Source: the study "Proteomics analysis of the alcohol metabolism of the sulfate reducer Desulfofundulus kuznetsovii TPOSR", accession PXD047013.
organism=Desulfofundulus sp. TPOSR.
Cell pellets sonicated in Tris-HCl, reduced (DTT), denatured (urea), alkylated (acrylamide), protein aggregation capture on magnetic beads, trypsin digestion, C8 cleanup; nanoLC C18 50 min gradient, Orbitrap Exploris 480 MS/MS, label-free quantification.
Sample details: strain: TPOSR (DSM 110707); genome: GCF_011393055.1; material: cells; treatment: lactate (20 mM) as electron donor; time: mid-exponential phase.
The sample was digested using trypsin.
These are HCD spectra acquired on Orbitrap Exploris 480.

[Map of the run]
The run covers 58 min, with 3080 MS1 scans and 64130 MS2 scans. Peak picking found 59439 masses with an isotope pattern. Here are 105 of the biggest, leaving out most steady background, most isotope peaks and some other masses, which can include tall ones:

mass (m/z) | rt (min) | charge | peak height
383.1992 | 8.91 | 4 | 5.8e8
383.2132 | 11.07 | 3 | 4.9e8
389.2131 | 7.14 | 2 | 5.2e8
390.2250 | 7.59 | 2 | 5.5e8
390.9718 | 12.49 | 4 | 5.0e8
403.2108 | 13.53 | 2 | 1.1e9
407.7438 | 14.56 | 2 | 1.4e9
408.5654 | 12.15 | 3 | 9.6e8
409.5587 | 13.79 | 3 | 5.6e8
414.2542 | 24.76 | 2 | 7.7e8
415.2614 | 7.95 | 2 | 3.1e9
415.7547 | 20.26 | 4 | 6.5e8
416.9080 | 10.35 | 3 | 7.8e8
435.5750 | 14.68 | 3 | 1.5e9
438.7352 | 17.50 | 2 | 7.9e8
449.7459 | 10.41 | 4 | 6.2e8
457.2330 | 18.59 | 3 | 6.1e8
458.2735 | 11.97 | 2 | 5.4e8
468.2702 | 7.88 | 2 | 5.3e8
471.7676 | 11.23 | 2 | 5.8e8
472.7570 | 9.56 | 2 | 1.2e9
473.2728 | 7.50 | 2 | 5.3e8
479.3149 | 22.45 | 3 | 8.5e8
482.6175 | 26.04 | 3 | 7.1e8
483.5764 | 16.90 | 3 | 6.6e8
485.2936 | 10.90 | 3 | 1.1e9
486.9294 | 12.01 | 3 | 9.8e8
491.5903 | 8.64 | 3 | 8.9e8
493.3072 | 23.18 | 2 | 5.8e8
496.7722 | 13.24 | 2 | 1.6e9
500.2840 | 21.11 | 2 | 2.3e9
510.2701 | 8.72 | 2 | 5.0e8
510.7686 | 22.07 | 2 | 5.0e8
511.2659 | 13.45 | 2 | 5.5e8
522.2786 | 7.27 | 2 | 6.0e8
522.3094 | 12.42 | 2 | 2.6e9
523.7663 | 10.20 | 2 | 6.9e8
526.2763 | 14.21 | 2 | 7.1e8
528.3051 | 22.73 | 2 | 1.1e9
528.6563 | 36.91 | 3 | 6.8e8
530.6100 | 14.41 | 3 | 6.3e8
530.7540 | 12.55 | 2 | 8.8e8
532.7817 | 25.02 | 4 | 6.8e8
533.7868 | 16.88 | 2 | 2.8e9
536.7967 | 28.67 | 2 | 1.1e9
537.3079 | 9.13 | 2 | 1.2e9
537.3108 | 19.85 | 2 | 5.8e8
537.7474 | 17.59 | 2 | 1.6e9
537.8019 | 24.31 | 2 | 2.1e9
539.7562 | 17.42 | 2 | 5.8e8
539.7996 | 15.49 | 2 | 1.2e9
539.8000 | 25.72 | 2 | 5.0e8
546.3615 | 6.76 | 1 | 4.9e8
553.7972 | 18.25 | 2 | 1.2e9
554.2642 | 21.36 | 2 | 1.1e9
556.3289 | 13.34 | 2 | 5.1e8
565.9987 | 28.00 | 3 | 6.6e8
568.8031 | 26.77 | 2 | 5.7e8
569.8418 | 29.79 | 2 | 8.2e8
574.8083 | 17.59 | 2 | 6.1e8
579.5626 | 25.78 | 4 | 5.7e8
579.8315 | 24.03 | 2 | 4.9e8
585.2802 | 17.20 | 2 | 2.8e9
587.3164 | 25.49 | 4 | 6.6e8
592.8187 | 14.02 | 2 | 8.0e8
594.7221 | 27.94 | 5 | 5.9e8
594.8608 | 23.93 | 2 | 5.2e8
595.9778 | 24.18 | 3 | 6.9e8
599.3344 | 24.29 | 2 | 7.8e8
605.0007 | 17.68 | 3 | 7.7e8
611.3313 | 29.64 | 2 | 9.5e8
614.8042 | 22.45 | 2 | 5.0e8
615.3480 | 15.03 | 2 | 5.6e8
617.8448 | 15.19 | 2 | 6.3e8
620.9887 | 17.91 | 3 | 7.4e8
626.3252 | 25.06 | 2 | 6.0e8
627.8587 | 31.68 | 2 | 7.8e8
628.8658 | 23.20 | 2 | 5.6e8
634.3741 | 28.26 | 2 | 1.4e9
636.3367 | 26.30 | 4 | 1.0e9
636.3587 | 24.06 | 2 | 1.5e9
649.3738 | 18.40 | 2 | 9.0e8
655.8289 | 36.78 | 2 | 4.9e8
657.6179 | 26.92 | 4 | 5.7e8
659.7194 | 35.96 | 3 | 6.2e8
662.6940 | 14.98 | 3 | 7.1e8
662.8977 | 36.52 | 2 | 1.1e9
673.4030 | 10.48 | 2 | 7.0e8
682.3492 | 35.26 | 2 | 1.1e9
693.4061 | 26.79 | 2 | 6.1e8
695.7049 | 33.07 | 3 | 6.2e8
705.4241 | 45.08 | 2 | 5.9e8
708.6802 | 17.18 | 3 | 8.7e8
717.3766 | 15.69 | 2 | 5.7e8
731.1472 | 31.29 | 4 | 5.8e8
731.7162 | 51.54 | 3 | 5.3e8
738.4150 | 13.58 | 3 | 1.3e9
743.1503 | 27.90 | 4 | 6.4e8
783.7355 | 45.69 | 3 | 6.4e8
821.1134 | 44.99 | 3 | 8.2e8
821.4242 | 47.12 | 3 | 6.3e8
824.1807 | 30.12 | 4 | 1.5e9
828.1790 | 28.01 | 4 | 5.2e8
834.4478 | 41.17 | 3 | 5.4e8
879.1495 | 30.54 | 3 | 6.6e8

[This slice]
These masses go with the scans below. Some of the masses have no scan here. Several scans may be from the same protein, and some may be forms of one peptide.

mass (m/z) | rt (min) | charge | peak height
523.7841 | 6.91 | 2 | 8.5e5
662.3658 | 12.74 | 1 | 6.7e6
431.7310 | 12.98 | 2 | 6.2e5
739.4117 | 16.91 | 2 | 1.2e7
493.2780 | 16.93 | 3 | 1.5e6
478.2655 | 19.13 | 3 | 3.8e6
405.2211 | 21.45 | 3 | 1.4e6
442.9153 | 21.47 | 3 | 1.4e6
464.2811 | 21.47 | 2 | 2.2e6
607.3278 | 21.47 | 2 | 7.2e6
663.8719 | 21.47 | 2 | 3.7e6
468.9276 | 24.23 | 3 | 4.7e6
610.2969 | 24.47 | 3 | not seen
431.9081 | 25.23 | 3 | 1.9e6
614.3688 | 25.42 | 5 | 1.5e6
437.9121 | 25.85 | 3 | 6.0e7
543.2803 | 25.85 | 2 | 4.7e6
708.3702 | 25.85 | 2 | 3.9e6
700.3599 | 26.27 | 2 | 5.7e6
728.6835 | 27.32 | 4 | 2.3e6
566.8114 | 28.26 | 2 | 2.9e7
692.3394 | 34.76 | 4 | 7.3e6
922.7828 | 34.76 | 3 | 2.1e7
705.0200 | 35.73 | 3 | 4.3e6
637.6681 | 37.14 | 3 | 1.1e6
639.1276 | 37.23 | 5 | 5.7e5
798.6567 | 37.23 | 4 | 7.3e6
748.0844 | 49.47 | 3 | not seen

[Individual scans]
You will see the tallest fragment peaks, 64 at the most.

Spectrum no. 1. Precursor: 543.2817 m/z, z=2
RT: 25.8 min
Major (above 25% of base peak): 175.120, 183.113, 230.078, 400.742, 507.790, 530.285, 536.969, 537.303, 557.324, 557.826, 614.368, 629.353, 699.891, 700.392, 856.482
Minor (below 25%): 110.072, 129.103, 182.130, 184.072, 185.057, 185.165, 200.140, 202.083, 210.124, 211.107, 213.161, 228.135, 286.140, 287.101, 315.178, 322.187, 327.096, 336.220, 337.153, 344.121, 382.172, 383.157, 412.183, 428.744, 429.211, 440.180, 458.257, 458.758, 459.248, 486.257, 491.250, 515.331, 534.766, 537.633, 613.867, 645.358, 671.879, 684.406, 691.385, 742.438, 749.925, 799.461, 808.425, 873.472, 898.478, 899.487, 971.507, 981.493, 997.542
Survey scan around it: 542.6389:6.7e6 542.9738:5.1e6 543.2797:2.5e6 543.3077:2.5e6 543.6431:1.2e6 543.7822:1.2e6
Annotated peaks:
- 110.072: imm H
- 175.120: y1
- 202.083: a2
- 228.135: internal GGL
- 230.078: b2
- 287.101: b3
- 315.178: y5^2+
- 322.187: y2
- 327.096: b4-NH3
- 344.121: b4
- 428.744: y8^2+
- 440.180: b5-NH3
- 459.248: y3
- 486.257: y9^2+
- 530.285: y4
- 534.766: prec-NH3^2+
- 629.353: y5
- 742.438: y6
- 799.461: y7
- 856.482: y8
- 971.507: y9
First choice: NDGGLVAHFR
Estimated confidence: confident
Source protein: 3-isopropylmalate dehydratase small subunit (leuD, A0A1M6IT39, Desulfofundulus thermosubterraneus)

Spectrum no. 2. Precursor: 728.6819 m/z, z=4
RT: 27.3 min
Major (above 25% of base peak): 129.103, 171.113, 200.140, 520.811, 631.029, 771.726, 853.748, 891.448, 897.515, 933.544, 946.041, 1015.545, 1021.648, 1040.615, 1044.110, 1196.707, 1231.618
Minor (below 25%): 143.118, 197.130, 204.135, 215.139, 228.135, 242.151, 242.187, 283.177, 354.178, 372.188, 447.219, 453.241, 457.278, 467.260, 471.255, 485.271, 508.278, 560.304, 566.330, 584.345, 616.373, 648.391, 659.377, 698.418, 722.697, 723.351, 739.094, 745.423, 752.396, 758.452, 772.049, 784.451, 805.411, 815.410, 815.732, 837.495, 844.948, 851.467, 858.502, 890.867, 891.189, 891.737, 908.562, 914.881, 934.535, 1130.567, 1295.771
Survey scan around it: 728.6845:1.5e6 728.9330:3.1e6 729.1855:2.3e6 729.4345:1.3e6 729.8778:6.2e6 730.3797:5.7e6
Annotated peaks:
- 129.103: y1-H2O
- 143.118: a2
- 171.113: b2
- 197.130: internal PV
- 204.135: y2
- 242.151: b3
- 242.187: internal LK
- 283.177: internal PGK
- 447.219: y4
- 457.278: a6
- 467.260: b6-H2O
- 485.271: b6
- 520.811: y10^2+
- 560.304: y5
- 566.330: y17^3+
- 584.345: b7
- 631.029: y19^3+
- 648.391: y13^2+
- 659.377: y6
- 739.094: y22^3+
- 758.452: y7
- 858.502: b18^2+
- 890.867: y27^3+
- 897.515: y18^2+
- 933.544: y29^3+
- 946.041: y19^2+
- 1021.648: b11
- 1040.615: y10
- 1044.110: y21^2+
- 1196.707: y12
- 1295.771: y13
First choice: IGAGSVVLKPVPPNSTVVGVPGKVVIQDGK
Estimated confidence: confident
Source protein: Serine acetyltransferase (SAMN02745219_01609, A0A1M6G3C2, Desulfofundulus thermosubterraneus)

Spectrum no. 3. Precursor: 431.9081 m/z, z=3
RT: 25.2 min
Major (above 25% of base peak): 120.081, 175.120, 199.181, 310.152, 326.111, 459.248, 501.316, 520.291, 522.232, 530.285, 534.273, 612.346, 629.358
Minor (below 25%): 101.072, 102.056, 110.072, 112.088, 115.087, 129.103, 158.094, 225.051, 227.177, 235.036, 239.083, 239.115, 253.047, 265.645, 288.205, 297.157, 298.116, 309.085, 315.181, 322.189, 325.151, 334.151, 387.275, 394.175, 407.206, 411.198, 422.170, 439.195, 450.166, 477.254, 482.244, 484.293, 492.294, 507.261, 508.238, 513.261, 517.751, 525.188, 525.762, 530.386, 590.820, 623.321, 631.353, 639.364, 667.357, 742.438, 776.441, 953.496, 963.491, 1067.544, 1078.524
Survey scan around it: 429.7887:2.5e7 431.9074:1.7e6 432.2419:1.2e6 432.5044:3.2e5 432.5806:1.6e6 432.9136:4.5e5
Against scan 1, this peptide measures about 208.15 Da heavier. Shared peaks include scan 1's y1, y2, y3, y4, y5, y5^2+ and y6.
Annotated peaks:
- 110.072: imm H
- 112.088: imm R-NH3
- 120.081: imm F
- 158.094: y1-NH3
- 175.120: y1
- 199.181: a2
- 227.177: b2
- 265.645: y4^2+
- 315.181: y5^2+
- 322.189: y2
- 325.151: internal LND[Dehydrated]
- 326.111: internal ND[Dehydrated]GG
- 459.248: y3
- 477.254: y9^2+
- 513.261: y4-NH3
- 525.762: y10-NH3^2+
- 530.285: y4
- 534.273: y10^2+
- 590.820: y11^2+
- 629.358: y5
- 742.438: y6
- 953.496: y9
- 1067.544: y10
First choice: ILND[Dehydrated]GGLVAHFR
Estimated confidence: fairly confident
Source protein: 3-isopropylmalate dehydratase small subunit (leuD, A0A1M6IT39, Desulfofundulus thermosubterraneus)

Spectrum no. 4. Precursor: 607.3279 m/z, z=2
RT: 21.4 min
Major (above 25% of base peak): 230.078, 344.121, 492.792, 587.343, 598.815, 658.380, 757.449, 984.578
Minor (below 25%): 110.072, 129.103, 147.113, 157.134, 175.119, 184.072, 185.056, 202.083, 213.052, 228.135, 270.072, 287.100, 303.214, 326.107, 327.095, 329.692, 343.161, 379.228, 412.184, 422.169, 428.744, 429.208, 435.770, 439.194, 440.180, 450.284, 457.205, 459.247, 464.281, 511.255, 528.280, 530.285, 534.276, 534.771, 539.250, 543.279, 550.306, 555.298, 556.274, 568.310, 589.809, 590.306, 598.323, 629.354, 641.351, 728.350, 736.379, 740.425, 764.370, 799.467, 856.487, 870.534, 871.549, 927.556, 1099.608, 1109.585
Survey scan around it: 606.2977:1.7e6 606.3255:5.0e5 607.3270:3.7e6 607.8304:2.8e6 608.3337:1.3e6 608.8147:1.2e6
Compared with scan 1, the neutral mass is about 128.09 Da heavier. The peaks in common include that scan's b2, b3 and b4. Moved by the same mass: scan 1's y1 to 303.214 (y2 here), y2 to 450.284 (y3 here), y3 to 587.343 (y4 here), y4 to 658.380 (y5 here), y5 to 757.449 (y6 here).
Annotated peaks:
- 110.072: imm H
- 129.103: y1-H2O
- 147.113: y1
- 202.083: a2
- 213.052: b2-NH3
- 228.135: internal GGL
- 230.078: b2
- 270.072: b3-NH3
- 287.100: b3
- 303.214: y2
- 326.107: b4-H2O
- 327.095: b4-NH3
- 329.692: y5^2+
- 343.161: internal DGGL
- 344.121: b4
- 379.228: y6^2+
- 429.208: a5
- 435.770: y7^2+
- 439.194: b5-H2O
- 440.180: b5-NH3
- 450.284: y3
- 457.205: b5
- 464.281: y8^2+
- 492.792: y9^2+
- 528.280: a6
- 534.276: b10^2+
- 539.250: b6-NH3
- 550.306: y10^2+
- 556.274: b6
- 587.343: y4
- 598.323: prec-H2O^2+
- 598.815: prec-NH3^2+
- 641.351: y5-NH3
- 658.380: y5
- 736.379: a8
- 740.425: y6-NH3
- 757.449: y6
- 764.370: b8
- 870.534: y7
- 927.556: y8
- 984.578: y9
- 1099.608: y10
First choice: NDGGLVAHFRK
Estimated confidence: confident
Source protein: 3-isopropylmalate dehydratase small subunit (leuD, A0A1M6IT39, Desulfofundulus thermosubterraneus)

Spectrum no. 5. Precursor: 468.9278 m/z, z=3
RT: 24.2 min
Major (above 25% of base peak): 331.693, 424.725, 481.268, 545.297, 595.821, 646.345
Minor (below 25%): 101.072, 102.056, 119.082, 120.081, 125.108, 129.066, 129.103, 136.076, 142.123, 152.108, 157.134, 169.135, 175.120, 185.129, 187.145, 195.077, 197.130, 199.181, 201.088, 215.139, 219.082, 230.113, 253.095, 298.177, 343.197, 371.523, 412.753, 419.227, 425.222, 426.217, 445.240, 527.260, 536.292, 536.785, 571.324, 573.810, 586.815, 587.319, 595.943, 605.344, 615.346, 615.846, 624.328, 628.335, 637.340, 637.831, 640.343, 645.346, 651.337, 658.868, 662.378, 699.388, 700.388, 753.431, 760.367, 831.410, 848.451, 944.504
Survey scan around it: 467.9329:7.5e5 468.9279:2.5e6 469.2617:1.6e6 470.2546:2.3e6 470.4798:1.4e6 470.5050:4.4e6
Annotated peaks:
- 101.072: imm Q
- 157.134: internal IA-CO
- 175.120: y1
- 185.129: internal IA
- 187.145: a2
- 197.130: b2-H2O
- 215.139: b2
- 230.113: internal TQ
- 298.177: b3-H2O
- 331.693: y5^2+
- 343.197: internal TQI
- 424.725: y7^2+
- 445.240: y3-NH3
- 481.268: y8^2+
- 536.292: y9-H2O^2+
- 536.785: y9-NH3^2+
- 545.297: y9^2+
- 586.815: y10-H2O^2+
- 587.319: y10-H2O^2+ iso1
- 595.821: y10^2+
- 637.340: y11-H2O^2+
- 637.831: y11-NH3^2+
- 645.346: y5-NH3
- 646.345: y11^2+
- 662.378: y5
- 831.410: y7-NH3
- 848.451: y7
- 944.504: y8-NH3
First choice: LTTQIADSIMRR
Estimated confidence: confident
Source protein: GTP cyclohydrolase 1 (folE, A0A1M6DG92, Desulfofundulus thermosubterraneus)

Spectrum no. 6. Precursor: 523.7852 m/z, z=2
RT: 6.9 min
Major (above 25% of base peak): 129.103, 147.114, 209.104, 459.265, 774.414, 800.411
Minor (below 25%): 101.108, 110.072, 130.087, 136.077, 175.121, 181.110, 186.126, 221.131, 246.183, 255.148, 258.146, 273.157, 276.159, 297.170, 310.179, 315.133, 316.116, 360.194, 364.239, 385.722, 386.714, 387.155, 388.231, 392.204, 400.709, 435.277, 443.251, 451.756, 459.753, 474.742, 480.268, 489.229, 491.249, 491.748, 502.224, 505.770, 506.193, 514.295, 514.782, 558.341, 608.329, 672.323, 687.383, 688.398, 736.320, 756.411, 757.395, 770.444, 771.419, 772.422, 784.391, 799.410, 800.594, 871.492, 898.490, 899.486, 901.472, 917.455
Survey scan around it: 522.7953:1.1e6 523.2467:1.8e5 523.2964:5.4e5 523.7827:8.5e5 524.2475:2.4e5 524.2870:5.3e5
Annotated peaks:
- 101.108: imm K
- 175.121: y1
- 255.148: b3-H2O
- 273.157: b3
- 360.194: b4
- 388.231: y3
- 443.251: y8-NH3^2+
- 451.756: y8^2+
- 459.265: y4
- 480.268: y9^2+
- 489.229: b5
- 514.782: prec-H2O^2+
- 558.341: y5
- 687.383: y6
- 756.411: y7-H2O
- 757.395: y7-NH3
- 774.414: y7
First choice: SGKSEVAVNR
Estimated confidence: confident
Source protein: ATP synthase (SAMN02745219_02099, A0A1M6HU19, Desulfofundulus thermosubterraneus)

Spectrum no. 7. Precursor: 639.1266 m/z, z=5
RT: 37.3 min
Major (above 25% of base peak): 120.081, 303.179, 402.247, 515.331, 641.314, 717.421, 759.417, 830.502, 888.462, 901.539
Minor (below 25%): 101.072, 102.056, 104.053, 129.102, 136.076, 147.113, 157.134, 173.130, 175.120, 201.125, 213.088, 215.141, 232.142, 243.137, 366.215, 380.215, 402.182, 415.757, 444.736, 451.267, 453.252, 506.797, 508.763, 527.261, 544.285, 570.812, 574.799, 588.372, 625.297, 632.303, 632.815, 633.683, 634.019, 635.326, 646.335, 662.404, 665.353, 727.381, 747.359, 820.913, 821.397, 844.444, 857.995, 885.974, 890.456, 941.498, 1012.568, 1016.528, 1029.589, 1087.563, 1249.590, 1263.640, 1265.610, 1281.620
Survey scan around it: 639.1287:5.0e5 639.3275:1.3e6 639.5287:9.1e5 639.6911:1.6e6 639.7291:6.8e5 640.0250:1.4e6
Annotated peaks:
- 101.072: imm Q
- 102.056: a1
- 104.053: imm M
- 120.081: imm F
- 136.076: imm Y
- 175.120: y1
- 213.088: internal DP
- 215.141: a2
- 232.142: y2
- 243.137: b2
- 303.179: y3
- 380.215: y7-H2O^2+
- 402.247: y4
- 444.736: y9-NH3^2+
- 453.252: y9^2+
- 515.331: y5
- 527.261: b9^2+
- 574.799: b10-H2O^2+
- 632.303: b11-H2O^2+
- 641.314: b11^2+
- 662.404: y6
- 747.359: b13^2+
- 759.417: y7-H2O
- 888.462: y9-NH3
- 1265.610: b22^2+
- 1281.620: b11
First choice: ELAKHVMEDLDPDFYQKINAGDFIVAGR
Estimated confidence: fairly confident
Source protein: 3-isopropylmalate dehydratase small subunit (leuD, A0A1M6IT39, Desulfofundulus thermosubterraneus)

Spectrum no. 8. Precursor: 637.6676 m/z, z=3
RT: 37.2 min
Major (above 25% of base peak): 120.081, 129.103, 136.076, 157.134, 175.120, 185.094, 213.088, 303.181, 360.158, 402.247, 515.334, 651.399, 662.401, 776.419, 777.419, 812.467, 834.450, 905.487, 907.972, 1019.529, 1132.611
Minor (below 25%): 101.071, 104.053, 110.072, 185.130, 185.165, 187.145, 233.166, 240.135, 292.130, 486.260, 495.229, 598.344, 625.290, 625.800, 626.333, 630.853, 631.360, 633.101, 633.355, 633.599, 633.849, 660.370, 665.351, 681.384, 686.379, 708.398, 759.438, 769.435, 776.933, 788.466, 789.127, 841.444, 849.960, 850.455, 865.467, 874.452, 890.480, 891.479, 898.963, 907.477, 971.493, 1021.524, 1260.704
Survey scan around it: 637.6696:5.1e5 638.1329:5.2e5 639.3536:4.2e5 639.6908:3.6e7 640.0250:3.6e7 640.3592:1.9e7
Relative to scan 7, this peptide measures about 1280.62 Da lighter. The peaks in common include scan 7's y1, y3, y4, y5 and y6. Moved by the same mass, divided by the ion's charge: scan 7's b22^2+ to 625.290 (b11^2+ here).
Annotated peaks:
- 101.071: imm Q
- 120.081: imm F
- 136.076: imm Y
- 175.120: y1
- 185.094: a2
- 213.088: b2
- 292.130: internal YQ
- 303.181: y3
- 360.158: b3
- 402.247: y4
- 515.334: y5
- 625.290: b11^2+
- 630.853: y12^2+
- 631.360: y12^2+ iso1
- 662.401: y6
- 686.379: y13-NH3^2+
- 776.419: y14^2+
- 777.419: y7
- 834.450: y8
- 841.444: y15-NH3^2+
- 849.960: y15^2+
- 850.455: y15^2+ iso1
- 874.452: b7-H2O
- 898.963: y16-NH3^2+
- 905.487: y9
- 907.477: y16^2+
- 907.972: y16^2+ iso1
- 1019.529: y10
- 1132.611: y11
- 1260.704: y12
First choice: PDFYQKINAGDFIVAGR
Estimated confidence: confident
Source protein: 3-isopropylmalate dehydratase small subunit (leuD, A0A1M6IT39, Desulfofundulus thermosubterraneus)

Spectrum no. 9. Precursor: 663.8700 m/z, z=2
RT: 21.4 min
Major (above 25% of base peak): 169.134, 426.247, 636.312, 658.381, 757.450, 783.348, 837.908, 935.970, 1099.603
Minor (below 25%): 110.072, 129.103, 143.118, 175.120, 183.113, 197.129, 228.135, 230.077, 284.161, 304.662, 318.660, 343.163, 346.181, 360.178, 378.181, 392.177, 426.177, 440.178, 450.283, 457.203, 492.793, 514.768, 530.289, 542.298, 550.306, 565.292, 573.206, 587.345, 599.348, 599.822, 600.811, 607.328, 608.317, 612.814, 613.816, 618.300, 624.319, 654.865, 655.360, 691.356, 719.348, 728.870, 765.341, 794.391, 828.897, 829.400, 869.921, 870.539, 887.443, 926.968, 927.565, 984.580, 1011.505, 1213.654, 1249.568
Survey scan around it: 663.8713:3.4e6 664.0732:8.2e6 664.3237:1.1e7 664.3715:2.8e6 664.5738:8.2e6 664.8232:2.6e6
Relative to scan 4, this peptide measures about 113.08 Da heavier. The two peak together, so the shorter may have broken off the longer in the ion source. The peaks in common include that scan's y5, y6, y7, y8, y9, y9^2+, y10 and y10^2+. Shifted by that mass: scan 4's b2 to 343.163 (b3 here), b4 to 457.203 (b5 here).
Annotated peaks:
- 110.072: imm H
- 129.103: y1-H2O
- 228.135: b2
- 230.077: internal DGG
- 343.163: b3
- 440.178: b5-NH3
- 450.283: y3
- 457.203: b5
- 492.793: y9^2+
- 550.306: y10^2+
- 587.345: y4
- 607.328: y11^2+
- 654.865: prec-H2O^2+
- 655.360: prec-NH3^2+
- 658.381: y5
- 757.450: y6
- 870.539: y7
- 927.565: y8
- 984.580: y9
- 1099.603: y10
- 1213.654: y11
First choice: LNDGGLVAHFRK
Estimated confidence: confident
Source protein: 3-isopropylmalate dehydratase small subunit (leuD, A0A1M6IT39, Desulfofundulus thermosubterraneus)

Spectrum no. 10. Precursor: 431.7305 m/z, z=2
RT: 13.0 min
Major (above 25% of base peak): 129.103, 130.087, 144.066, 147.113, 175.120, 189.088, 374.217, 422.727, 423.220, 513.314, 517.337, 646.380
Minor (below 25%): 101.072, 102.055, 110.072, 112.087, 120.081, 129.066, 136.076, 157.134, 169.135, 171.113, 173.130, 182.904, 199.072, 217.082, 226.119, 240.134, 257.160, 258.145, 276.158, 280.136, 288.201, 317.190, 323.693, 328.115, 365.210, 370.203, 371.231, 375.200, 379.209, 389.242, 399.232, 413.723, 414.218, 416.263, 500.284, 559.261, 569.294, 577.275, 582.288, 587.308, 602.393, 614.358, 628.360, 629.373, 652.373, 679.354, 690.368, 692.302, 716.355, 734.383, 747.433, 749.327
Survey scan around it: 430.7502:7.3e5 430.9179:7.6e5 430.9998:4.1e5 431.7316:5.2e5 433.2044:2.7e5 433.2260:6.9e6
Annotated peaks:
- 102.055: imm E
- 129.103: y1-H2O
- 130.087: y1-NH3
- 147.113: y1
- 189.088: a2
- 199.072: b2-H2O
- 217.082: b2
- 258.145: y2-H2O
- 276.158: y2
- 323.693: y5^2+
- 328.115: b3-H2O
- 365.210: y6-H2O^2+
- 371.231: y3-H2O
- 374.217: y6^2+
- 389.242: y3
- 422.727: prec-H2O^2+
- 423.220: prec-NH3^2+
- 517.337: y4
- 569.294: b5-H2O
- 587.308: b5
- 628.360: y5-H2O
- 646.380: y5
- 716.355: b6
- 747.433: y6
First choice: DTEKIEK
Estimated confidence: confident
Source protein: GTP cyclohydrolase 1 (folE, A0A1M6DG92, Desulfofundulus thermosubterraneus)

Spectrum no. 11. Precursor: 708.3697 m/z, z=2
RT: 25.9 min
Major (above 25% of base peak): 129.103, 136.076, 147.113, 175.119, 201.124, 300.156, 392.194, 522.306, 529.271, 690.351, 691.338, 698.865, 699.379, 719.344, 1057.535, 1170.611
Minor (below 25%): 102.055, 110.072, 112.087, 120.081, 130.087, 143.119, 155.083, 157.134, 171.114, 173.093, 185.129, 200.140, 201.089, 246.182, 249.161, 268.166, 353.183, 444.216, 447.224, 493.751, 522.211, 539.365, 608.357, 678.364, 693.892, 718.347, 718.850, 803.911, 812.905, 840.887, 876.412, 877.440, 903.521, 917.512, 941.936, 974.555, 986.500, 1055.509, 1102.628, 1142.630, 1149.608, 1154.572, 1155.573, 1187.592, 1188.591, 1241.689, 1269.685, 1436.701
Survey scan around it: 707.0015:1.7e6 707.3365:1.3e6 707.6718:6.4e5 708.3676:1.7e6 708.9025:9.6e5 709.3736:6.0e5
Annotated peaks: none
First choice: not identified

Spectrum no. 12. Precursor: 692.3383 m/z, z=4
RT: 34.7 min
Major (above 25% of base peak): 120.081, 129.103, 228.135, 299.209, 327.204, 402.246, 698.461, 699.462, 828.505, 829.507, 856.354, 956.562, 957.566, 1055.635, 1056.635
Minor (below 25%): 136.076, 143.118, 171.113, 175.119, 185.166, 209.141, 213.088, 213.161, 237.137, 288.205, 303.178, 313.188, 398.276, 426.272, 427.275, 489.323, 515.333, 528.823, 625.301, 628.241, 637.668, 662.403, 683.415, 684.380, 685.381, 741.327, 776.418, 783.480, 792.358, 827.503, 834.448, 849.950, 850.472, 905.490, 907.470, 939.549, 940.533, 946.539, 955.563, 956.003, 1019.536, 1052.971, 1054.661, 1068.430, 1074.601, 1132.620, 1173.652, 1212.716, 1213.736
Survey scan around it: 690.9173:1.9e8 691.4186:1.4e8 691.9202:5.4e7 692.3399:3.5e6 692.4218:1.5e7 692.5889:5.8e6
Relative to scan 7, this peptide measures about 425.27 Da lighter. Shared peaks include that scan's y1, y3, y4, y5 and y6. Shifted by that mass, divided by the ion's charge: scan 7's b11 to 856.354 (b7 here), b22^2+ to 1052.971 (b18^2+ here).
Annotated peaks:
- 120.081: imm F
- 136.076: imm Y
- 175.119: y1
- 209.141: a2
- 228.135: internal VAG
- 237.137: b2
- 303.178: y3
- 402.246: y4
- 515.333: y5
- 628.241: b5
- 637.668: y17^3+
- 662.403: y6
- 741.327: b6
- 776.418: y14^2+
- 792.358: b7-CH4SO
- 834.448: y8
- 849.950: y15^2+
- 856.354: b7
- 905.490: y9
- 907.470: y16^2+
- 956.003: y17^2+
- 1019.536: y10
- 1052.971: b18^2+
- 1068.430: b9
- 1132.620: y11
First choice: HVM[Oxidation]EDLDPDFYQKINAGDFIVAGR
Estimated confidence: confident
Source protein: 3-isopropylmalate dehydratase small subunit (leuD, A0A1M6IT39, Desulfofundulus thermosubterraneus)

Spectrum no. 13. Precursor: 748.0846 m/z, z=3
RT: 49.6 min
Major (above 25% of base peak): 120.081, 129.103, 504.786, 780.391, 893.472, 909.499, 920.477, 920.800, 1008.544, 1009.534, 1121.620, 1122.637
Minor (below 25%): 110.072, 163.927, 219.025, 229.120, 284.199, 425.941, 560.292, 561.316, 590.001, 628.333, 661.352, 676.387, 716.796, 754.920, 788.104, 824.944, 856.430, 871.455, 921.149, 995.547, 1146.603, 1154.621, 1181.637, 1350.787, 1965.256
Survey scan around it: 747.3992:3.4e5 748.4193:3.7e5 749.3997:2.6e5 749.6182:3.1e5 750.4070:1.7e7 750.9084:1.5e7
Annotated peaks:
- 129.103: y1-H2O
- 504.786: b9^2+
- 561.316: b10^2+
- 780.391: y8
- 893.472: y9
- 909.499: b8
- 1008.544: b9
- 1121.620: prec^2+
First choice: WALRLPGDVILDIGYGVEGAK
Estimated confidence: fairly confident
Source protein: ATP synthase (SAMN02745219_02099, A0A1M6HU19, Desulfofundulus thermosubterraneus)

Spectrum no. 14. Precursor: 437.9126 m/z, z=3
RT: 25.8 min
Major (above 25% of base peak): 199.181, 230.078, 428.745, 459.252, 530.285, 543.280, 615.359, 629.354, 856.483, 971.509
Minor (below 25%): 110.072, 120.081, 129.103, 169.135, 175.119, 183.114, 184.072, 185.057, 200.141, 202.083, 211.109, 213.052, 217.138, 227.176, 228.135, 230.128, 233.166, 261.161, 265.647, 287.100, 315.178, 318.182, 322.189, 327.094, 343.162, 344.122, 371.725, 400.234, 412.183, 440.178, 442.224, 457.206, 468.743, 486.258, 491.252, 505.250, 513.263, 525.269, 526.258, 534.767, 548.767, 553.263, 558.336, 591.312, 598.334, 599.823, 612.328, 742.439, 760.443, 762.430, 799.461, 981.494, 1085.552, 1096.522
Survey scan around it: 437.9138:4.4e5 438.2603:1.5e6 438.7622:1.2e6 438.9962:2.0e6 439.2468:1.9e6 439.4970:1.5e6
Compared with scan 3, this peptide measures about 18.01 Da heavier. The peaks in common include that scan's y1, y2, y3, y4, y4^2+, y5, y5^2+ and y6. Moved by the same mass, divided by the ion's charge: that scan's y9 to 971.509, y9^2+ to 486.258, y10 to 1085.552, y10^2+ to 543.280, y11^2+ to 599.823.
Annotated peaks:
- 110.072: imm H
- 120.081: imm F
- 175.119: y1
- 199.181: a2
- 200.141: internal LN-CO
- 202.083: internal ND-CO
- 227.176: b2
- 228.135: internal LN
- 230.078: internal ND
- 230.128: y3^2+
- 265.647: y4^2+
- 287.100: internal NDG
- 315.178: y5^2+
- 322.189: y2
- 343.162: internal LND
- 344.122: internal NDGG
- 371.725: y6^2+
- 400.234: y7^2+
- 428.745: y8^2+
- 442.224: y3-NH3
- 459.252: y3
- 486.258: y9^2+
- 530.285: y4
- 534.767: y10-NH3^2+
- 543.280: y10^2+
- 553.263: b6-NH3
- 591.312: y11-NH3^2+
- 599.823: y11^2+
- 612.328: y5-NH3
- 629.354: y5
- 742.439: y6
- 799.461: y7
- 856.483: y8
- 971.509: y9
- 1085.552: y10
First choice: ILNDGGLVAHFR
Estimated confidence: confident
Source protein: 3-isopropylmalate dehydratase small subunit (leuD, A0A1M6IT39, Desulfofundulus thermosubterraneus)

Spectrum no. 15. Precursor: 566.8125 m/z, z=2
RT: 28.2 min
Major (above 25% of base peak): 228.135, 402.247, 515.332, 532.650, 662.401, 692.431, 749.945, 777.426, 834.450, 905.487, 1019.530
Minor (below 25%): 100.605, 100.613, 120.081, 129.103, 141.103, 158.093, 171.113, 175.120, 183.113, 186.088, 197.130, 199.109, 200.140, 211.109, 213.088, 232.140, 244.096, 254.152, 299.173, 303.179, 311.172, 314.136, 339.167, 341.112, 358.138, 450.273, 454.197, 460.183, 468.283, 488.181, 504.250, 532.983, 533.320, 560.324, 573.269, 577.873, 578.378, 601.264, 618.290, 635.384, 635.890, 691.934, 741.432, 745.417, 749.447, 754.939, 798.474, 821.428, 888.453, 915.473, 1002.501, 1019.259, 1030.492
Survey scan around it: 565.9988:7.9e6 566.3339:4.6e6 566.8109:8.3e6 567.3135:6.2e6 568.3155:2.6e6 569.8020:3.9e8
Relative to scan 8, the neutral mass is about 778.37 Da lighter. Recurring here: that scan's y3, y4, y5, y6, y7, y8, y9 and y10.
Annotated peaks:
- 120.081: imm F
- 158.093: y1-NH3
- 171.113: internal VA
- 175.120: y1
- 186.088: internal NA
- 200.140: a2
- 211.109: b2-NH3
- 228.135: b2
- 232.140: y2
- 244.096: internal AGD
- 299.173: b3
- 303.179: y3
- 339.167: b4-NH3
- 358.138: internal NAGD
- 402.247: y4
- 454.197: b5-NH3
- 515.332: y5
- 601.264: b6-NH3
- 618.290: b6
- 662.401: y6
- 777.426: y7
- 834.450: y8
- 888.453: y9-NH3
- 905.487: y9
- 1002.501: y10-NH3
- 1019.530: y10
First choice: INAGDFIVAGR
Estimated confidence: confident
Source protein: 3-isopropylmalate dehydratase small subunit (leuD, A0A1M6IT39, Desulfofundulus thermosubterraneus)

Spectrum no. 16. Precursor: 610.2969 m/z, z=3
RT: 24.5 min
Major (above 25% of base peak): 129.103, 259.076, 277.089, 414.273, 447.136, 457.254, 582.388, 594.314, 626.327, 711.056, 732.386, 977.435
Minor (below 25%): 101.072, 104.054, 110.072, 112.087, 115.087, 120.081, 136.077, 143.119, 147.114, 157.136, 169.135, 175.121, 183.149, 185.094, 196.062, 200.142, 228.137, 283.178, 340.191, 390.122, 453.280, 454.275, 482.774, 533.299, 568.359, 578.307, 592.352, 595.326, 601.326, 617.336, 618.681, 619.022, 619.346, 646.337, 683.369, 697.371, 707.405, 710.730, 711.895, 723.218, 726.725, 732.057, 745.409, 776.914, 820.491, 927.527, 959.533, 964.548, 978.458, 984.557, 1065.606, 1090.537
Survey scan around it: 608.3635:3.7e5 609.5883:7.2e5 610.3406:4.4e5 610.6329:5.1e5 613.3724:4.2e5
Annotated peaks:
- 104.054: imm M
- 110.072: imm H
- 112.087: imm R-NH3
- 175.121: y1
- 228.137: internal GLG
- 259.076: b2-H2O
- 277.089: b2
- 390.122: b3-H2O
- 447.136: b4-H2O
- 457.254: y4
- 482.774: y9^2+
- 533.299: y10^2+
- 594.314: y5
- 617.336: y12-H2O^2+
- 626.327: y12^2+
- 707.405: y6
- 776.914: y15^2+
- 820.491: y7
- 964.548: y9
- 1065.606: y10
First choice: EM[Oxidation]MGLGETGSILHPANR
Estimated confidence: confident
Source protein: ATP synthase (SAMN02745219_02099, A0A1M6HU19, Desulfofundulus thermosubterraneus)

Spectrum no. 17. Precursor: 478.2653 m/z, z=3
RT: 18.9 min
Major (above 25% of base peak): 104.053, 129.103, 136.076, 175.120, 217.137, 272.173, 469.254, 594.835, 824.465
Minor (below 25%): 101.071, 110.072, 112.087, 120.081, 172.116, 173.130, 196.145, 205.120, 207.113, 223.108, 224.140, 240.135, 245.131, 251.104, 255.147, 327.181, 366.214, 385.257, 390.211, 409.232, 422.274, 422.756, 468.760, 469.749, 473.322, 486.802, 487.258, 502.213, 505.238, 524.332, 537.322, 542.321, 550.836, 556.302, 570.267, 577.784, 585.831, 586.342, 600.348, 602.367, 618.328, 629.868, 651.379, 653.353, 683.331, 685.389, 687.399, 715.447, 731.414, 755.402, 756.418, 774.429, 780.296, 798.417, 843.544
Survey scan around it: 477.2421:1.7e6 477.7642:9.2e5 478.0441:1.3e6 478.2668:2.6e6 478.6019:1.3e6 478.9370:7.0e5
Annotated peaks:
- 104.053: imm M
- 112.087: imm R-NH3
- 175.120: y1
- 217.137: a2
- 245.131: b2
- 422.274: y7^2+
- 473.322: y4
- 486.802: y8^2+
- 537.322: y9^2+
- 585.831: y10-H2O^2+
- 594.835: y10^2+
- 602.367: y5
- 651.379: y11^2+
- 715.447: y6
- 843.544: y7
First choice: MIDTEKIEKAVR
Estimated confidence: fairly confident
Source protein: GTP cyclohydrolase 1 (folE, A0A1M6DG92, Desulfofundulus thermosubterraneus)

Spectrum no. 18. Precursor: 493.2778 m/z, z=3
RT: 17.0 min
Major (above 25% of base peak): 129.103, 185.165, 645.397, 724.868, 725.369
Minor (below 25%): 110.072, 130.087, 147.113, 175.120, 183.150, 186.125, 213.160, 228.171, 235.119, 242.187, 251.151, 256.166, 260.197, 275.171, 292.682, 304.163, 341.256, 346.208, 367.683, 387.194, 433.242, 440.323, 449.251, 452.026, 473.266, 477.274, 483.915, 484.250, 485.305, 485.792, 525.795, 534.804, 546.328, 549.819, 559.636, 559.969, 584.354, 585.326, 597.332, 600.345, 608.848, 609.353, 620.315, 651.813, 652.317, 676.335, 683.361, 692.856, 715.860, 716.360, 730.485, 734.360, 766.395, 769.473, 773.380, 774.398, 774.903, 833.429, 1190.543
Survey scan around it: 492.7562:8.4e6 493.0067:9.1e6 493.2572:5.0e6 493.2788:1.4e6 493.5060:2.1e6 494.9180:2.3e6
Annotated peaks:
- 110.072: imm H
- 129.103: y1-H2O
- 130.087: y1-NH3
- 147.113: y1
- 235.119: b2
- 275.171: y3
- 346.208: y4
- 367.683: b7^2+
- 433.242: y5
- 449.251: b4
- 546.328: y6
- 620.315: b6
- 645.397: y7
- 734.360: b7
- 833.429: b8
First choice: HPTIGNNVVISAGAK
Estimated confidence: confident
Source protein: Serine acetyltransferase (SAMN02745219_01609, A0A1M6G3C2, Desulfofundulus thermosubterraneus)

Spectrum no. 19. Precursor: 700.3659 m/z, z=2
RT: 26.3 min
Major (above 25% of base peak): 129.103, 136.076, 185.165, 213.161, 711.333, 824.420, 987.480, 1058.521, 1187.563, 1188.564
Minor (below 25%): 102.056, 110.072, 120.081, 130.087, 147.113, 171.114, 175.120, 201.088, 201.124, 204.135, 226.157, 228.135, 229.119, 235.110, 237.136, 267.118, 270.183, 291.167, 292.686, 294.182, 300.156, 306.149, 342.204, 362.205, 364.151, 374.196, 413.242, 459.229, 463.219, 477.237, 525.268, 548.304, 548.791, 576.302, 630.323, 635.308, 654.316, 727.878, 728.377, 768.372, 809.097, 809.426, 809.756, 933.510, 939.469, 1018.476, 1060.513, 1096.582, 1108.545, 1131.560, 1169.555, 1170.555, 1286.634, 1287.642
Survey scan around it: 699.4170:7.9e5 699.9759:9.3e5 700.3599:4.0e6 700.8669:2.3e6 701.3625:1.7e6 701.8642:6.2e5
Annotated peaks:
- 102.056: imm E
- 129.103: y1-H2O
- 130.087: y1-NH3
- 136.076: imm Y
- 147.113: y1
- 171.114: internal IG
- 185.165: a2
- 201.088: internal EA
- 201.124: internal VE-CO
- 204.135: y2
- 213.161: b2
- 229.119: internal VE
- 235.110: internal AY
- 291.167: y3
- 300.156: internal VEA
- 342.204: b3
- 362.205: y4
- 364.151: internal EAY
- 413.242: b4
- 463.219: internal VEAY
- 477.237: internal EAYI
- 525.268: y5
- 576.302: b5
- 635.308: y12-NH3^2+
- 654.316: y6
- 711.333: y7
- 824.420: y8
- 987.480: y9
- 1058.521: y10
- 1169.555: y11-H2O
- 1187.563: y11
- 1188.564: y11 iso1
- 1286.634: y12
- 1287.642: y12 iso1
First choice: IVEAYIGEYASGK
Estimated confidence: fairly confident
Source protein: ATP synthase (SAMN02745219_02099, A0A1M6HU19, Desulfofundulus thermosubterraneus)

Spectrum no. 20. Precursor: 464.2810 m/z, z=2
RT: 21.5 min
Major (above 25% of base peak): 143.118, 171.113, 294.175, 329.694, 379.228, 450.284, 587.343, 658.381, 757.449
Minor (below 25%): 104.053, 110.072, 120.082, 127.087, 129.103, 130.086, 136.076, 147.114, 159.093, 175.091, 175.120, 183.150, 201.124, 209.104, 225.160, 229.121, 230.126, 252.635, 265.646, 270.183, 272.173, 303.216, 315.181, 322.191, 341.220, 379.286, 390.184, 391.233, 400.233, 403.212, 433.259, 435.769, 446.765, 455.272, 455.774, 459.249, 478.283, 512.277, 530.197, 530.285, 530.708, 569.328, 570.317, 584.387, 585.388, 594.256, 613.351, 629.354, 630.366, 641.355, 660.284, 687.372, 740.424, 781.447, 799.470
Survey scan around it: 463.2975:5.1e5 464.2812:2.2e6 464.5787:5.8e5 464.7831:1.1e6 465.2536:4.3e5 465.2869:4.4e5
Compared with scan 4, this peptide measures about 286.09 Da lighter. The two peak together, so the shorter may have broken off the longer in the ion source. The peaks in common include scan 4's y2, y3, y4, y5, y5^2+, y6, y6^2+ and y7^2+. Moved by the same mass: scan 4's b5 to 171.113 (b2 here), b6 to 270.183 (b3 here), b8 to 478.283 (b5 here).
Annotated peaks:
- 110.072: imm H
- 120.082: imm F
- 129.103: y1-H2O
- 130.086: y1-NH3
- 143.118: a2
- 147.114: y1
- 171.113: b2
- 209.104: internal AH
- 270.183: b3
- 294.175: y4^2+
- 303.216: y2
- 329.694: y5^2+
- 341.220: b4
- 379.228: y6^2+
- 433.259: y3-NH3
- 435.769: y7^2+
- 450.284: y3
- 455.272: prec-H2O^2+
- 478.283: b5
- 512.277: internal AHFR
- 570.317: y4-NH3
- 587.343: y4
- 641.355: y5-NH3
- 658.381: y5
- 740.424: y6-NH3
- 757.449: y6
- 781.447: b7
First choice: GLVAHFRK
Estimated confidence: confident
Source protein: 3-isopropylmalate dehydratase small subunit (leuD, A0A1M6IT39, Desulfofundulus thermosubterraneus)

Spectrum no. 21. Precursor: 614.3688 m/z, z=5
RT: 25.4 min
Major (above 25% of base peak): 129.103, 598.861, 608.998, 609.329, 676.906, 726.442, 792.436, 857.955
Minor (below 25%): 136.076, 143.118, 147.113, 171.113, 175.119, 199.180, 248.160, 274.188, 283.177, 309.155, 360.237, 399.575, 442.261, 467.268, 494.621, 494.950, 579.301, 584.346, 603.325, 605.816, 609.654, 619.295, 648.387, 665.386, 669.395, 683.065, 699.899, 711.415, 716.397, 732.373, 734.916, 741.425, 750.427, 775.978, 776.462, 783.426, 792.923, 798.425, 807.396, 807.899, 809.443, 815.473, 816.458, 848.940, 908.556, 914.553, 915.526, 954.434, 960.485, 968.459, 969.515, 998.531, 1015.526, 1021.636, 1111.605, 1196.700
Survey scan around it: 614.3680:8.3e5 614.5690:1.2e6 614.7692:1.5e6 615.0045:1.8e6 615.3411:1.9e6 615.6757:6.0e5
Compared with scan 2, the neutral mass is about 156.11 Da heavier. Recurring here: scan 2's b2, b7 and b11. Moved by the same mass: that scan's y2 to 360.237 (y3 here), y4 to 603.325 (y5 here), y5 to 716.397 (y6 here), y6 to 815.473 (y7 here), y7 to 914.553 (y8 here).
Annotated peaks:
- 143.118: a2
- 171.113: b2
- 175.119: y1
- 283.177: internal PGK
- 309.155: internal PPN
- 360.237: y3
- 399.575: y11^3+
- 467.268: b6-H2O
- 584.346: b7
- 598.861: y11^2+
- 603.325: y5
- 648.387: y12^2+
- 665.386: b14^2+
- 676.906: y13^2+
- 683.065: y20^3+
- 699.899: b15-H2O^2+
- 716.397: y6
- 726.442: y14^2+
- 750.427: b16-H2O^2+
- 775.978: y15^2+
- 815.473: y7
- 914.553: y8
- 1021.636: b11
- 1196.700: y11
First choice: IGAGSVVLKPVPPNSTVVGVPGKVVIQDGKR
Estimated confidence: confident
Source protein: Serine acetyltransferase (SAMN02745219_01609, A0A1M6G3C2, Desulfofundulus thermosubterraneus)

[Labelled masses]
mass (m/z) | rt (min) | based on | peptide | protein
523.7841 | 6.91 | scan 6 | SGKSEVAVNR | ATP synthase (A0A1M6HU19)
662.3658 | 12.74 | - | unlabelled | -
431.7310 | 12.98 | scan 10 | DTEKIEK | folE
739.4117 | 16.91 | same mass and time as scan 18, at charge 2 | HPTIGNNVVISAGAK | Serine acetyltransferase (A0A1M6G3C2)
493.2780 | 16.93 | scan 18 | HPTIGNNVVISAGAK | Serine acetyltransferase (A0A1M6G3C2)
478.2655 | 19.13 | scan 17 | MIDTEKIEKAVR | folE
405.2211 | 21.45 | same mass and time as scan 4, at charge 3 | NDGGLVAHFRK | leuD
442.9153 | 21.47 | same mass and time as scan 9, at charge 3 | LNDGGLVAHFRK | leuD
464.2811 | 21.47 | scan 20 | GLVAHFRK | leuD
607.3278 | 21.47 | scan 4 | NDGGLVAHFRK | leuD
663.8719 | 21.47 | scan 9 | LNDGGLVAHFRK | leuD
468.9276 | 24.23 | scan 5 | LTTQIADSIMRR | folE
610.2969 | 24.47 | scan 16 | EM[Oxidation]MGLGETGSILHPANR | ATP synthase (A0A1M6HU19)
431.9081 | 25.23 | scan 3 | ILND[Dehydrated]GGLVAHFR | leuD
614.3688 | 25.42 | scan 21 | IGAGSVVLKPVPPNSTVVGVPGKVVIQDGKR | Serine acetyltransferase (A0A1M6G3C2)
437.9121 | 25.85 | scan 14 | ILNDGGLVAHFR | leuD
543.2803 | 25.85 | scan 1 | NDGGLVAHFR | leuD
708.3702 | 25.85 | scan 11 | unlabelled | -
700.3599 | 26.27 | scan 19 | IVEAYIGEYASGK | ATP synthase (A0A1M6HU19)
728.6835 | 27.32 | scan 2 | IGAGSVVLKPVPPNSTVVGVPGKVVIQDGK | Serine acetyltransferase (A0A1M6G3C2)
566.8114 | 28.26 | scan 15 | INAGDFIVAGR | leuD
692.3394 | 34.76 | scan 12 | HVM[Oxidation]EDLDPDFYQKINAGDFIVAGR | leuD
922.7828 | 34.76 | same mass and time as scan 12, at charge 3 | HVM[Oxidation]EDLDPDFYQKINAGDFIVAGR | leuD
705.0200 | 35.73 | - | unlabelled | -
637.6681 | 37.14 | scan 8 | PDFYQKINAGDFIVAGR | leuD
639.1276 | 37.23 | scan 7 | ELAKHVMEDLDPDFYQKINAGDFIVAGR | leuD
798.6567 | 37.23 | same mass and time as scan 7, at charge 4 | ELAKHVMEDLDPDFYQKINAGDFIVAGR | leuD
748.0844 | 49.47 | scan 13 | WALRLPGDVILDIGYGVEGAK | ATP synthase (A0A1M6HU19)

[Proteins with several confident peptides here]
- Scans 1, 3, 4, 7, 8, 9, 12, 14, 15 and 20: 9 peptides of 3-isopropylmalate dehydratase small subunit (leuD, A0A1M6IT39, Desulfofundulus thermosubterraneus). These scans cover residues 33-60 and 147-159 of its 166 residues.
- Scans 2, 18 and 21: 3 peptides of Serine acetyltransferase (SAMN02745219_01609, A0A1M6G3C2, Desulfofundulus thermosubterraneus). These scans cover residues 117-131 and 144-174 of its 244 residues.
- Scans 5, 10 and 17: 3 peptides of GTP cyclohydrolase 1 (folE, A0A1M6DG92, Desulfofundulus thermosubterraneus). These scans cover residues 1-12 and 121-132 of its 186 residues.
- Scans 6, 13, 16 and 19: 4 peptides of ATP synthase (SAMN02745219_02099, A0A1M6HU19, Desulfofundulus thermosubterraneus). These scans cover residues 11-30 and 76-113 of its 227 residues.